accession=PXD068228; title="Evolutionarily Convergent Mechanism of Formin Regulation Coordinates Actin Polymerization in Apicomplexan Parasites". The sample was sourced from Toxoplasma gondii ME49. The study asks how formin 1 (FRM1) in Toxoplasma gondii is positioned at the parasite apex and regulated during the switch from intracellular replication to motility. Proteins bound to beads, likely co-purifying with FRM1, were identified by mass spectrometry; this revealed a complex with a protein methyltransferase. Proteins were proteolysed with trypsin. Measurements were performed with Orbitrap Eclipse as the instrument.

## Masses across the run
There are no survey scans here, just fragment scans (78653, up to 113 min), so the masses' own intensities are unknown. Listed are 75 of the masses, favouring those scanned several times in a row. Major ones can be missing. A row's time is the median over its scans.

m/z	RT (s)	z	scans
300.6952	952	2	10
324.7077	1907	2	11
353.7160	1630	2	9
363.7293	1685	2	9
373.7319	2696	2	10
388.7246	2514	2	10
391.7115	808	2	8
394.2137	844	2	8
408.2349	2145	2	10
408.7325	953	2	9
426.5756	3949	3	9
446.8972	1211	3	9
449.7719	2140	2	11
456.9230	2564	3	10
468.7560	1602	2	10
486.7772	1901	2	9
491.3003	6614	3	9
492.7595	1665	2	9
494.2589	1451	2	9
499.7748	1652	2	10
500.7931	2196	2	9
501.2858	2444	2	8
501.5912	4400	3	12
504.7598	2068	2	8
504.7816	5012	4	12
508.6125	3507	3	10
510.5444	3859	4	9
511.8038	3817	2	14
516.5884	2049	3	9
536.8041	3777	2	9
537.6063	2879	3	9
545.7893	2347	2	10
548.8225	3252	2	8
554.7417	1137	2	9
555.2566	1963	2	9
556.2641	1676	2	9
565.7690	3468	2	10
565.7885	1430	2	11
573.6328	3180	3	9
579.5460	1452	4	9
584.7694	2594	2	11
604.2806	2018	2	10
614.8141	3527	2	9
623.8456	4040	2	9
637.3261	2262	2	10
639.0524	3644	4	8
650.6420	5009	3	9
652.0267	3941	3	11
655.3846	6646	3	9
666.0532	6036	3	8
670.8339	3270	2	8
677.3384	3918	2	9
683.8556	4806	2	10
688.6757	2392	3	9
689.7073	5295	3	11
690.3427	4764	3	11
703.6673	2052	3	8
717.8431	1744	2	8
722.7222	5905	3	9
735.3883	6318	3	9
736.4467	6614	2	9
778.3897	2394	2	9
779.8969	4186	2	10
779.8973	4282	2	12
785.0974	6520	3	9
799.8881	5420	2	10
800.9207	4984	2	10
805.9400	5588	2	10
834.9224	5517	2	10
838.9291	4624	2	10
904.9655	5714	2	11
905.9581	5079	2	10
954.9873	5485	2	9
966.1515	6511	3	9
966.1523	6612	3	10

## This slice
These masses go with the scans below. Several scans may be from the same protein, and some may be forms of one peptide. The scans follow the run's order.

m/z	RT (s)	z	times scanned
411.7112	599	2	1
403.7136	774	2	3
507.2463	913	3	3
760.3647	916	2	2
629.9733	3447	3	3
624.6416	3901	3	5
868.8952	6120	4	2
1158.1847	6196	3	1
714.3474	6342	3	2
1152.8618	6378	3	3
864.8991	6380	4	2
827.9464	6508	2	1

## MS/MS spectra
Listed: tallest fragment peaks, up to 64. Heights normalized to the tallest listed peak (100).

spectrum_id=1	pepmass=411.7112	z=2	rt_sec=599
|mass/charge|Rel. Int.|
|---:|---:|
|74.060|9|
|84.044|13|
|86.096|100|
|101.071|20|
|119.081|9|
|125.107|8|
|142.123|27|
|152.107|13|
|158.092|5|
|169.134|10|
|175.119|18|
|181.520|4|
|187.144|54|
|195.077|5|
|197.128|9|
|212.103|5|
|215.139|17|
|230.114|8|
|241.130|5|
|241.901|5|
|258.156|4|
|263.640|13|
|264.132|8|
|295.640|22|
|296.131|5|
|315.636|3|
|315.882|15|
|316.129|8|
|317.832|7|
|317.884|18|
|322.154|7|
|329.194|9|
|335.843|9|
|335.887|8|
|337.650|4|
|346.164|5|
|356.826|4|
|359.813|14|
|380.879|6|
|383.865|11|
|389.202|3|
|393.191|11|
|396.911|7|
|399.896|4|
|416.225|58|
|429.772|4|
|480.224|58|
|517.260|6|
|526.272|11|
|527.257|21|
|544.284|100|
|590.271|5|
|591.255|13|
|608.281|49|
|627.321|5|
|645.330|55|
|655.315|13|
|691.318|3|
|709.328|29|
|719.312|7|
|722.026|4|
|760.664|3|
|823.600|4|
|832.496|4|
Match: LTQSAM(ox)R
Probability: 0.99
Peak identities:
ion	m/z
immonium T	74.060
immonium Q-NH3	84.044
immonium L/I	86.096
immonium Q	101.071
y1-NH3	158.092
y1	175.119
a2	187.144
b2-H2O	197.128
internal TQ-H2O	212.103
b2	215.139
internal TQ	230.114
y2-CH4SO	258.156
y5-H2O^2	295.640
y5-NH3^2	296.131
y2	322.154
y3-CH4SO	329.194
y6-H2O^2	346.164
y3	393.191
y4-CH4SO	416.225
y4	480.224
y5-CH4SO	544.284
y5-H2O	590.271
y5-NH3	591.255
y5	608.281
y6-CH4SO	645.330
y6-H2O	691.318
y6	709.328

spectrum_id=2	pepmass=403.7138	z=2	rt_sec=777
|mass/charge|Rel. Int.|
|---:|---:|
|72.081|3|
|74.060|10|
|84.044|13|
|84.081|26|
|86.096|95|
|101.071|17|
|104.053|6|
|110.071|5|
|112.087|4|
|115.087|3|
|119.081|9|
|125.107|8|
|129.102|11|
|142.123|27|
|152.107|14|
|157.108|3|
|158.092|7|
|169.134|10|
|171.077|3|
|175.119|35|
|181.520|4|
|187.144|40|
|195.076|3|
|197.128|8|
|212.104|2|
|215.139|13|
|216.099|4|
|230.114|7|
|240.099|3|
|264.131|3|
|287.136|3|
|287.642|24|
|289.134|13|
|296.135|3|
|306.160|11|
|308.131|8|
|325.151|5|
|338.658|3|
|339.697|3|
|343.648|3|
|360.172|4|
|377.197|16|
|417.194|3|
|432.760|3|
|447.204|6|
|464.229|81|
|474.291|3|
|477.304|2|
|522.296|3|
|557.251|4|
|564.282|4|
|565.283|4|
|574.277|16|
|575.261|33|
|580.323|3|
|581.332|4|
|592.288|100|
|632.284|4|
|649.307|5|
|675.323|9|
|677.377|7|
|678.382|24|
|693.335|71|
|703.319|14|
Against scan 1, this peptide measures about 15.99 Da lighter. The peaks in common include scan 1's b2 and y1. Shifted by that mass: that scan's y2 to 306.160, y3 to 377.197, y4 to 464.229, y5 to 592.288, y6 to 693.335.
Match: LTQSAMR
Probability: 0.99
Peak identities:
ion	m/z
immonium T	74.060
immonium Q-NH3	84.044
immonium L/I	86.096
immonium Q	101.071
immonium M	104.053
immonium R-NH3	112.087
y1-H2O	157.108
y1-NH3	158.092
y1	175.119
a2	187.144
b2-H2O	197.128
internal TQ-H2O	212.104
b2	215.139
internal QS	216.099
internal TQ	230.114
internal QSA	287.136
y5-H2O^2	287.642
y2-NH3	289.134
y2	306.160
y6-NH3^2	338.658
y3-NH3	360.172
y3	377.197
y4-NH3	447.204
y4	464.229
y5-H2O	574.277
y5-NH3	575.261
y5	592.288
y6-H2O	675.323
y6	693.335

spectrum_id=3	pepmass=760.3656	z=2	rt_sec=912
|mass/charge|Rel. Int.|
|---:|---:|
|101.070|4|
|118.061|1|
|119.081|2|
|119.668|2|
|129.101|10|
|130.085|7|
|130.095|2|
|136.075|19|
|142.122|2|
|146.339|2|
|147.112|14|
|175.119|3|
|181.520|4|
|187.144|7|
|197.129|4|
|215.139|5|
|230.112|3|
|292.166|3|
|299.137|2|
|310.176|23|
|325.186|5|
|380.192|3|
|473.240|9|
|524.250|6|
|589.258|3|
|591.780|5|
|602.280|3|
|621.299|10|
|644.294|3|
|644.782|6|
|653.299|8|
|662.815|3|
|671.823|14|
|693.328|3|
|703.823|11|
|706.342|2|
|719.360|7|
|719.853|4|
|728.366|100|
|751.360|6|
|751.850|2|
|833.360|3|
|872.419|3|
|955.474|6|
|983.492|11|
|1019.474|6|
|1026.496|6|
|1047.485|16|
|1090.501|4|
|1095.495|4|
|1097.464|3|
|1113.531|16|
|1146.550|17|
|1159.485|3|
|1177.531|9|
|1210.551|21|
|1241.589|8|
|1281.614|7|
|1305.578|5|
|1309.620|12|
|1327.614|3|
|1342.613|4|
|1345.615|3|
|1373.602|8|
Relative to scan 1, the neutral mass is about 697.31 Da heavier. Shared peaks include scan 1's b2. Shifted by that mass: that scan's y1 to 872.419 (y6 here), y2 to 1019.474 (y7 here), y3 to 1090.501 (y8 here), y4 to 1177.531 (y9 here), y5 to 1305.578 (y10 here).
Match: LTQSAM(ox)RNEYYK
Probability: 0.99
Peak identities:
ion	m/z
immonium Q	101.070
y1-H2O	129.101
y1-NH3	130.085
immonium Y	136.075
y1	147.112
a2	187.144
b2-H2O	197.129
b2	215.139
internal TQ	230.112
y2-H2O	292.166
y2	310.176
b3-H2O	325.186
y3	473.240
b9^2	524.250
y9^2	589.258
y4	602.280
y10-CH4SO^2	621.299
y10-H2O^2	644.294
y10-NH3^2	644.782
y10^2	653.299
y11-CH4SO^2	671.823
y11^2	703.823
parent-CH4SO^2	728.366
parent-H2O^2	751.360
parent-NH3^2	751.850
y6	872.419
b9-CH4SO	983.492
y7	1019.474
y8-CH4SO	1026.496
b9	1047.485
y8	1090.501
y9-CH4SO	1113.531
b10-CH4SO	1146.550
y9	1177.531
b10	1210.551
y10-CH4SO	1241.589
y10	1305.578
b11-CH4SO	1309.620
a11	1345.615
b11	1373.602

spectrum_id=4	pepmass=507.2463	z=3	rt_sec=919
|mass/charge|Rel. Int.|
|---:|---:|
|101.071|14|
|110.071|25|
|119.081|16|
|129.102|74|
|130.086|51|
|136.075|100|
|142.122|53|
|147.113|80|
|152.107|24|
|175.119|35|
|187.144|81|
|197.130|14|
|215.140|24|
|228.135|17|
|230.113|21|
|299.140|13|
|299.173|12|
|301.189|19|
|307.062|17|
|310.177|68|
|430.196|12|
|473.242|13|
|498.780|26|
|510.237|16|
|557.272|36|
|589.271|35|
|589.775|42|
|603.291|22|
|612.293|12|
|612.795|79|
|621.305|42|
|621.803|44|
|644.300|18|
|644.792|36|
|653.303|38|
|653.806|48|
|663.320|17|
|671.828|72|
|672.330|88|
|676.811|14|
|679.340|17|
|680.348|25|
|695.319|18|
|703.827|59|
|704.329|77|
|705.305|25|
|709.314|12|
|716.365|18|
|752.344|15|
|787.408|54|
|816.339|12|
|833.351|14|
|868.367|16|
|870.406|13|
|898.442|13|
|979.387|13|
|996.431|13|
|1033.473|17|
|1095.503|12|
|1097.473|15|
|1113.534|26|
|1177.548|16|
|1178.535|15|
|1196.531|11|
The same neutral mass as scan 3, at another charge and at about the same time. Recurring here: that scan's b2, y1, y2, y3, y9, y9^2, y10^2 and y11^2.
Match: LTQSAM(ox)RNEYYK
Probability: 0.99
Peak identities:
ion	m/z
immonium Q	101.071
y1-H2O	129.102
y1-NH3	130.086
immonium Y	136.075
y1	147.113
a2	187.144
b2-H2O	197.130
b2	215.140
y2	310.177
y3	473.242
y7^2	510.237
y9-CH4SO^2	557.272
y9^2	589.271
y9^2 13C	589.775
y10-CH4SO^2	621.305
y10-CH4SO^2 13C	621.803
y10-H2O^2	644.300
y10-NH3^2	644.792
y10^2	653.303
y10^2 13C	653.806
y11-CH4SO^2	671.828
y11-CH4SO^2 13C	672.330
y11-NH3^2	695.319
y11^2	703.827
y11^2 13C	704.329
y9-CH4SO	1113.534
y9	1177.548

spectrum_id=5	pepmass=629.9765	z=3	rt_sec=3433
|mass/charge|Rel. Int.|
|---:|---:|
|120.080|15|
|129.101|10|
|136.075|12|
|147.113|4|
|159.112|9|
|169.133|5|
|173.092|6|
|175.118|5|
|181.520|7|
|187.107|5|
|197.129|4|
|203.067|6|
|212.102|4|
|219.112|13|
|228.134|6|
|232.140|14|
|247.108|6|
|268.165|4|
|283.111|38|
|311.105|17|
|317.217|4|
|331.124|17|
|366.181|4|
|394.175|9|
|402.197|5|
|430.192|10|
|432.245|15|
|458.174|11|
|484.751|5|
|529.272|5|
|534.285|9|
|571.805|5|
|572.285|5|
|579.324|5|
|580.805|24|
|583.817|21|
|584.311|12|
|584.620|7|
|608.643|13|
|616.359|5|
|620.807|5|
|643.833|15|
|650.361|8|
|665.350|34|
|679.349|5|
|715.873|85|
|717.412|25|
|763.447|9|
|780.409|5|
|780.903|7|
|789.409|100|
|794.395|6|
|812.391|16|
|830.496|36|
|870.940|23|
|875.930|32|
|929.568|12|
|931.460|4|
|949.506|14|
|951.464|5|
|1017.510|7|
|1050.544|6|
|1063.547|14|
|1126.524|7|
Match: M(ox)YFTYVVRPGEAPEGR
Probability: 0.99
Peak identities:
ion	m/z
immonium F	120.080
immonium Y	136.075
y1	175.118
y2	232.140
b2-CH4SO	247.108
a2	283.111
b2	311.105
b3-CH4SO	394.175
b3	458.174
y9^2	484.751
y5	529.272
y10^2	534.285
y11^2	583.817
parent-CH4SO^3	608.643
y12^2	665.350
y13^2	715.873
y14-H2O^2	780.409
y14-NH3^2	780.903
y14^2	789.409
y8	812.391
y15^2	870.940
y9-NH3	951.464
y10-NH3	1050.544

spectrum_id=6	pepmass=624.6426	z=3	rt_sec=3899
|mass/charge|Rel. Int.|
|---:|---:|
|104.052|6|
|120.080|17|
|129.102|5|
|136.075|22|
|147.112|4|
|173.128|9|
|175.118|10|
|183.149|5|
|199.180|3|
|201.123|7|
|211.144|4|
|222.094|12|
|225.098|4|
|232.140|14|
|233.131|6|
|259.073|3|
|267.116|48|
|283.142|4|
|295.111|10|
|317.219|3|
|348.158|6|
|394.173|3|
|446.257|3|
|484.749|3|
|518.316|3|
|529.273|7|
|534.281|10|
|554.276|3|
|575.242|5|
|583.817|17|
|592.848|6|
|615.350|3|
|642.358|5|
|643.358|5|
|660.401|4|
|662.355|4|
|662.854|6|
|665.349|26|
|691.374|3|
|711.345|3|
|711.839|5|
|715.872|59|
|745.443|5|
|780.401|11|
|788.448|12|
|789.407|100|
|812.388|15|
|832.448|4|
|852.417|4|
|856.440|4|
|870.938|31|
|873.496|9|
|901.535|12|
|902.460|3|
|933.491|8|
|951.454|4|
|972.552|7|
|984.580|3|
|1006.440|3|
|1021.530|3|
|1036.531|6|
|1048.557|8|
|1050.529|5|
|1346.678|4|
Compared with scan 5, the neutral mass is about 16.00 Da lighter. Recurring here: scan 5's y8, y9^2, y10^2, y11^2, y12^2, y13^2, y14^2 and y15^2. Shifted by that mass: that scan's b2 to 295.111.
Match: MYFTYVVRPGEAPEGR
Probability: 0.99
Peak identities:
ion	m/z
immonium M	104.052
immonium F	120.080
immonium Y	136.075
y1	175.118
y2	232.140
a2	267.116
b2	295.111
y9^2	484.749
y5	529.273
y10^2	534.281
y11^2	583.817
y12^2	665.349
y13^2	715.872
y14-H2O^2	780.401
y14^2	789.407
y8	812.388
y15^2	870.938
y10-NH3	1050.529

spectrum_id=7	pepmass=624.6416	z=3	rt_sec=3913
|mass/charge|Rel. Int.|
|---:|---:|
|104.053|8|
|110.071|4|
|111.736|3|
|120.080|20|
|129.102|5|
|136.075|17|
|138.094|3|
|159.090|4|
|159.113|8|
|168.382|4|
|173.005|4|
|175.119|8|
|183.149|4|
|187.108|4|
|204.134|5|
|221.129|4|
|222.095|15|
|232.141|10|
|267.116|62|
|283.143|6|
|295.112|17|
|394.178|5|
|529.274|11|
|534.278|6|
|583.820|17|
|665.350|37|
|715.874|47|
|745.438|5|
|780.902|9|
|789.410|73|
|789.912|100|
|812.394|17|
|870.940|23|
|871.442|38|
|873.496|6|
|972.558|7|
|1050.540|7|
Same precursor as scan 6 and at about the same time. Shared peaks include scan 6's y5, y8, y10^2, y11^2, y12^2, y13^2, y14^2 and y15^2.
Match: MYFTYVVRPGEAPEGR
Probability: 0.99
Peak identities:
ion	m/z
immonium M	104.053
immonium F	120.080
immonium Y	136.075
y1	175.119
y2	232.141
a2	267.116
b2	295.112
y5	529.274
y10^2	534.278
y11^2	583.820
y12^2	665.350
y13^2	715.874
y14-NH3^2	780.902
y14^2	789.410
y14^2 13C	789.912
y8	812.394
y15^2	870.940
y15^2 13C	871.442
y10-NH3	1050.540

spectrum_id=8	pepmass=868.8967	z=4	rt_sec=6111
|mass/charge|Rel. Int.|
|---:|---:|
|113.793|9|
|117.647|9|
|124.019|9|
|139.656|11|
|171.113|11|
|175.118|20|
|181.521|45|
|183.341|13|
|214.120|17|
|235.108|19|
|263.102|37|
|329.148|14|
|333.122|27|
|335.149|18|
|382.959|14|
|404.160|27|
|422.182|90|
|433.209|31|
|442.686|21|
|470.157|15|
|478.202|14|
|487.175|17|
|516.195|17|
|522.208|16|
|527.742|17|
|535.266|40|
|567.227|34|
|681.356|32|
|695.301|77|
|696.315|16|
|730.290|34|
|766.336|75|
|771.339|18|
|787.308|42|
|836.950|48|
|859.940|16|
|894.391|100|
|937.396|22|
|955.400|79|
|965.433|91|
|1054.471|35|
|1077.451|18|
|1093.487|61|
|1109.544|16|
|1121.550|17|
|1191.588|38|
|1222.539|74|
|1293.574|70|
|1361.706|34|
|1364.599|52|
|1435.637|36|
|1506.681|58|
Match: NAM(ox)AYYGPAVVNADGEVDIAAAAEQAQAC(cam)LSC(cam)R
Probability: 0.99
Peak identities:
ion	m/z
internal AV	171.113
y1	175.118
internal VN	214.120
internal AY	235.108
internal AEQ	329.148
b3	333.122
y2	335.149
b4	404.160
y3	422.182
y4	535.266
b5	567.227
y5	695.301
b6	730.290
y6	766.336
b7	787.308
y7	894.391
b9-H2O	937.396
b9	955.400
y8	965.433
b10	1054.471
y9	1093.487
y10	1222.539
y11	1293.574
y12	1364.599
y13	1435.637
y14	1506.681

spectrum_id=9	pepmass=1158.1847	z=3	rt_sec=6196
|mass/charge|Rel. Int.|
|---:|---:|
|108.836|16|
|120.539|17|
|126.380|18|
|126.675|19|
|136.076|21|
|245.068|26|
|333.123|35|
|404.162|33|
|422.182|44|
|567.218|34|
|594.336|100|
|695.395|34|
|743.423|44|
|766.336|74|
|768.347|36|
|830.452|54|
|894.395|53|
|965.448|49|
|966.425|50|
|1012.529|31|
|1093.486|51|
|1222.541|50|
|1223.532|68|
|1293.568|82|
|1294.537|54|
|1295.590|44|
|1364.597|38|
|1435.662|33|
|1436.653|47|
The same neutral mass as scan 8, in a different charge state. The peaks in common include scan 8's y6, y7, y8, y9, y10, y11, y12 and y13.
Match: NAM(ox)AYYGPAVVNADGEVDIAAAAEQAQAC(cam)LSC(cam)R
Probability: 0.90
Peak identities:
ion	m/z
immonium Y	136.076
b3	333.123
b4	404.162
y3	422.182
b5	567.218
y6	766.336
y7	894.395
y8	965.448
y9	1093.486
y10	1222.541
y11	1293.568
y12	1364.597
y13	1435.662
y13 13C	1436.653

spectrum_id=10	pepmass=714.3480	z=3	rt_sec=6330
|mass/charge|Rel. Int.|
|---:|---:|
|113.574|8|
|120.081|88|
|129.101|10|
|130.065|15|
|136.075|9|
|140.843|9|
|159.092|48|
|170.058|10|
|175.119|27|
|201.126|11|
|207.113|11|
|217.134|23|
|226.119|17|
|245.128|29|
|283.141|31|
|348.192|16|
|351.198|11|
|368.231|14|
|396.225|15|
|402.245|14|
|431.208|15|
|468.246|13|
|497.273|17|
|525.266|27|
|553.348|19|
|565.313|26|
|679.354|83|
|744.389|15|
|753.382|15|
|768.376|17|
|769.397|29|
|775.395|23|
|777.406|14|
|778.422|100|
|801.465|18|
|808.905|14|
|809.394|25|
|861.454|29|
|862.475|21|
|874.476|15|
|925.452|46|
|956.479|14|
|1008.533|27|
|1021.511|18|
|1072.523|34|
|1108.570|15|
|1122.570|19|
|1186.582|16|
Match: GPQLEPFWNFM(ox)VNYNLR
Probability: 0.99
Peak identities:
ion	m/z
immonium F	120.081
immonium Y	136.075
immonium W	159.092
y1	175.119
internal PF-CO	217.134
internal PQ	226.119
internal PF	245.128
b3	283.141
a4	368.231
b4	396.225
y3	402.245
internal PFW	431.208
internal PQLE	468.246
a5	497.273
b5	525.266
y4	565.313
y5	679.354
b7	769.397
y6	778.422
y7-CH4SO	861.454
y7	925.452
y8-CH4SO	1008.533
y8	1072.523
y9-CH4SO	1122.570
y9	1186.582

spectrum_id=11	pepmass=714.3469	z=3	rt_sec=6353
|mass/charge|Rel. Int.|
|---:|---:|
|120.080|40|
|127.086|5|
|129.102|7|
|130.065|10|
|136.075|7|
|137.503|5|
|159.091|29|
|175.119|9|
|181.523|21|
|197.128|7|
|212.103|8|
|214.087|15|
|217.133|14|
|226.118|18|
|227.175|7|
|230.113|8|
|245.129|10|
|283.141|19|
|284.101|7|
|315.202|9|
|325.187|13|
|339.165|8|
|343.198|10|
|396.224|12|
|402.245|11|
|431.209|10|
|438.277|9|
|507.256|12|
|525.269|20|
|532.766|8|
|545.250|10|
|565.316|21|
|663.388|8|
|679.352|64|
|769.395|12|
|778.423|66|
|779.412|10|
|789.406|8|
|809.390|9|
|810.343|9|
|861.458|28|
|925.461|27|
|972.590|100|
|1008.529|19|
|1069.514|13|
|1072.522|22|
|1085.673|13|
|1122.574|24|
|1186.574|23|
The same precursor as scan 10 and at about the same time. Shared peaks include scan 10's y1, y3, y4, y5, y6, y7, y8 and y9.
Match: GPQLEPFWNFM(ox)VNYNLR
Probability: 0.99
Peak identities:
ion	m/z
immonium F	120.080
a2	127.086
immonium Y	136.075
immonium W	159.091
y1	175.119
internal PF-CO	217.133
internal PQ	226.118
internal PF	245.129
b3	283.141
b4	396.224
y3	402.245
internal PFW	431.209
b5-H2O	507.256
b5	525.269
internal PFWN	545.250
y4	565.316
y5	679.352
b7	769.395
y6	778.423
y7-CH4SO	861.458
y7	925.461
y8-CH4SO	1008.529
b9	1069.514
y8	1072.522
y9-CH4SO	1122.574
y9	1186.574

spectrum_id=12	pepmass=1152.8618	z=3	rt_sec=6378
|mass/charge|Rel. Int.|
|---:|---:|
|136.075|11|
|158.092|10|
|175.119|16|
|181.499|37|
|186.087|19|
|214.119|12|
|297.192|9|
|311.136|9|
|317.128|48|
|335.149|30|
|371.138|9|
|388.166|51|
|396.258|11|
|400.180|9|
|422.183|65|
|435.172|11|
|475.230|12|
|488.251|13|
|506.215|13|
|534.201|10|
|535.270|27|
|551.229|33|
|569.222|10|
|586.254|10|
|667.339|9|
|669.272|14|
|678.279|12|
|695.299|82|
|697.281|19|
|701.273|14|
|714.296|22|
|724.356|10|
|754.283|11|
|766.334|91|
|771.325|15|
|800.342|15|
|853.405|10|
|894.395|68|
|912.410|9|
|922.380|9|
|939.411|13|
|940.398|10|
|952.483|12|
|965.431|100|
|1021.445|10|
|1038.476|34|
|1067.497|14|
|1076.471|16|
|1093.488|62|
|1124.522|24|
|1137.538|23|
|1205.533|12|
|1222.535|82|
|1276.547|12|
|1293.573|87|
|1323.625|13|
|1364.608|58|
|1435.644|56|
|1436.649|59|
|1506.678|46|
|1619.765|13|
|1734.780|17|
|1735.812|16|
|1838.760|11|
Relative to scan 9, this peptide measures about 15.97 Da lighter. The peaks in common include that scan's y6, y7, y8, y9, y10, y11, y12 and y13.
Match: NAMAYYGPAVVNADGEVDIAAAAEQAQAC(cam)LSC(cam)R
Probability: 0.99
Peak identities:
ion	m/z
immonium Y	136.075
a2	158.092
y1	175.119
b2	186.087
internal VN	214.119
b3	317.128
y2	335.149
b4-NH3	371.138
b4	388.166
y3	422.183
b5-NH3	534.201
y4	535.270
b5	551.229
y5-NH3	678.279
y5	695.299
b6	714.296
b7-NH3	754.283
y6	766.334
b7	771.325
y7	894.395
b9-NH3	922.380
b9	939.411
y8	965.431
b10-NH3	1021.445
b10	1038.476
y9-NH3	1076.471
y9	1093.488
b11	1137.538
y10	1222.535
y11-NH3	1276.547
y11	1293.573
y12	1364.608
y13	1435.644
y13 13C	1436.649
y14	1506.678
y15	1619.765
y16	1734.780

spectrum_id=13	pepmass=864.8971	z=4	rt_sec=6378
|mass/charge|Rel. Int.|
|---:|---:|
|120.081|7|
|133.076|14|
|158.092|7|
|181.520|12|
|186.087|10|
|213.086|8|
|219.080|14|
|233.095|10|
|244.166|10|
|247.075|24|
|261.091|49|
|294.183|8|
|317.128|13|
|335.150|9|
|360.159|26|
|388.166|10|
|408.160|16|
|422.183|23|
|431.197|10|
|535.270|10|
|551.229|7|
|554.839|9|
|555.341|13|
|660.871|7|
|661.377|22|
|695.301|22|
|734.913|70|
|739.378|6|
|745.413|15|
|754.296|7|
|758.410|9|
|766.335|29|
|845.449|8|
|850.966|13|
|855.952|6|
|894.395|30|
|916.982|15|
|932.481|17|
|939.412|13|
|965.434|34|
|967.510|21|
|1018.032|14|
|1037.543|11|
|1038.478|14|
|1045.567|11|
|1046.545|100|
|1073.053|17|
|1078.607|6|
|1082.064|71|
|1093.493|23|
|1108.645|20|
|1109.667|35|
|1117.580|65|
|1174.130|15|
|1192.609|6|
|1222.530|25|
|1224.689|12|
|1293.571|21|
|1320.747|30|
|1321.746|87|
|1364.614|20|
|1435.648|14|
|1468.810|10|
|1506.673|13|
The same neutral mass as scan 12, in a different charge state and at about the same time. Recurring here: scan 12's y7, y8, y9, y10, y11, y12, y13 and y14.
Match: NAMAYYGPAVVNADGEVDIAAAAEQAQAC(cam)LSC(cam)R
Probability: 0.99
Peak identities:
ion	m/z
a2	158.092
b2	186.087
b3	317.128
y2	335.150
b4	388.166
y3	422.183
y4	535.270
b5	551.229
y5	695.301
b7-NH3	754.296
y6	766.335
y7	894.395
b9	939.412
y8	965.434
b10	1038.478
y9	1093.493
y10	1222.530
y11	1293.571
y12	1364.614
y13	1435.648
y14	1506.673

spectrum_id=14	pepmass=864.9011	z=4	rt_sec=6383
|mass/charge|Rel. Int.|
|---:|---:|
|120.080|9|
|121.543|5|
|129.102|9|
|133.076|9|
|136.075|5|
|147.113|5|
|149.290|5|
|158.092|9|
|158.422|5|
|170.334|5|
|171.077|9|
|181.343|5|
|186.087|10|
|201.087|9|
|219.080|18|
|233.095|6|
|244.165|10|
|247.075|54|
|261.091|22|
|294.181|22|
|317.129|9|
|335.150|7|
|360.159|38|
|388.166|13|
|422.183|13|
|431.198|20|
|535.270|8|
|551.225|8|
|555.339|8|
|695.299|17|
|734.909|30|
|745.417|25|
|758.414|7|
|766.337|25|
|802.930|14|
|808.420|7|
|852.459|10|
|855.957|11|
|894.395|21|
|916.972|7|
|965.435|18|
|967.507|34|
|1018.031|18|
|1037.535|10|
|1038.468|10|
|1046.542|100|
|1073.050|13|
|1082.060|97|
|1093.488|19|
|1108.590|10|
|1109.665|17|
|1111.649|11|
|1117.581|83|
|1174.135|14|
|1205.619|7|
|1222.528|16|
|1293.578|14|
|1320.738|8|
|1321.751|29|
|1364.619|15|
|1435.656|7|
Same neutral mass as scan 12, at another charge and at about the same time. The peaks in common include scan 12's y6, y7, y8, y9, y10, y11, y12 and y13.
Match: NAMAYYGPAVVNADGEVDIAAAAEQAQAC(cam)LSC(cam)R
Probability: 0.90
Peak identities:
ion	m/z
immonium Y	136.075
a2	158.092
b2	186.087
b3	317.129
y2	335.150
b4	388.166
y3	422.183
y4	535.270
b5	551.225
y5	695.299
y6	766.337
y7	894.395
y8	965.435
b10	1038.468
y9	1093.488
y10	1222.528
y11	1293.578
y12	1364.619
y13	1435.656

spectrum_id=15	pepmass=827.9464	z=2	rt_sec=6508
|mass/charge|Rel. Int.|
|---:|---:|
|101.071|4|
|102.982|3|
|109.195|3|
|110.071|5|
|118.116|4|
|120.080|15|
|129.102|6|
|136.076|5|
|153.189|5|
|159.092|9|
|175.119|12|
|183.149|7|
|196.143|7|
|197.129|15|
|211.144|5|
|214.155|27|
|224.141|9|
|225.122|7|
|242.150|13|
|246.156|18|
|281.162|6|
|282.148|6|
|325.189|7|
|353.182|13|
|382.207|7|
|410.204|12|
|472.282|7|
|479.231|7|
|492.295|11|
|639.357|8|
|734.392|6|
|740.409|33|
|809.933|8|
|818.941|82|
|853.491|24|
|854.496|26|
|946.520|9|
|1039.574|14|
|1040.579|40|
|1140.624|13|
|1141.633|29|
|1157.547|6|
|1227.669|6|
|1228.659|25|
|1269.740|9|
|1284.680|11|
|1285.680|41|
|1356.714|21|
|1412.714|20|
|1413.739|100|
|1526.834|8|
Match: QLGAGSTWITFFVAR isolated at M+1
Probability: 0.99
Peak identities:
ion	m/z
a1	101.071
immonium F	120.080
immonium W	159.092
y1	175.119
a2	214.155
b2-H2O	224.141
b2-NH3	225.122
b2	242.150
y2	246.156
b3-H2O	281.162
b3-NH3	282.148
b4-NH3	353.182
b5-NH3	410.204
y4	492.295
y5	639.357
y6	740.409
parent-NH3^2	818.941
y7	853.491
y7 13C	854.496
y8	1039.574
y8 13C	1040.579
y9	1140.624
y9 13C	1141.633
y10	1227.669
y11	1284.680
y11 13C	1285.680
y13	1412.714

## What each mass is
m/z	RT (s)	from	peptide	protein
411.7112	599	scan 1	LTQSAM(ox)R	GAPM1a (A0A125YZ77)
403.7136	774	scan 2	LTQSAMR	GAPM1a (A0A125YZ77)
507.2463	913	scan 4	LTQSAM(ox)RNEYYK	GAPM1a (A0A125YZ77)
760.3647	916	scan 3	LTQSAM(ox)RNEYYK	GAPM1a (A0A125YZ77)
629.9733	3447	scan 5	M(ox)YFTYVVRPGEAPEGR	GAPM1a (A0A125YZ77)
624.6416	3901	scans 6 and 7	MYFTYVVRPGEAPEGR	GAPM1a (A0A125YZ77)
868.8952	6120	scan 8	NAM(ox)AYYGPAVVNADGEVDIAAAAEQAQAC(cam)LSC(cam)R	GAPM1a (A0A125YZ77)
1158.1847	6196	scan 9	NAM(ox)AYYGPAVVNADGEVDIAAAAEQAQAC(cam)LSC(cam)R	GAPM1a (A0A125YZ77)
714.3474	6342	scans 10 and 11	GPQLEPFWNFM(ox)VNYNLR	GAPM1a (A0A125YZ77)
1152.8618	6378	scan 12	NAMAYYGPAVVNADGEVDIAAAAEQAQAC(cam)LSC(cam)R	GAPM1a (A0A125YZ77)
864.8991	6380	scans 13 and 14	NAMAYYGPAVVNADGEVDIAAAAEQAQAC(cam)LSC(cam)R	GAPM1a (A0A125YZ77)
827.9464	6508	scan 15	QLGAGSTWITFFVAR isolated at M+1	GAPM1a (A0A125YZ77)

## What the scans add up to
- Scans 1, 2, 3, 4, 5, 6, 7, 8, 9, 10, 11, 12, 13, 14 and 15: 6 peptides of GAPM1a (TGME49_202500, A0A125YZ77). These scans cover residues 1-33, 152-166, 258-269 and 272-304 of its 305 residues.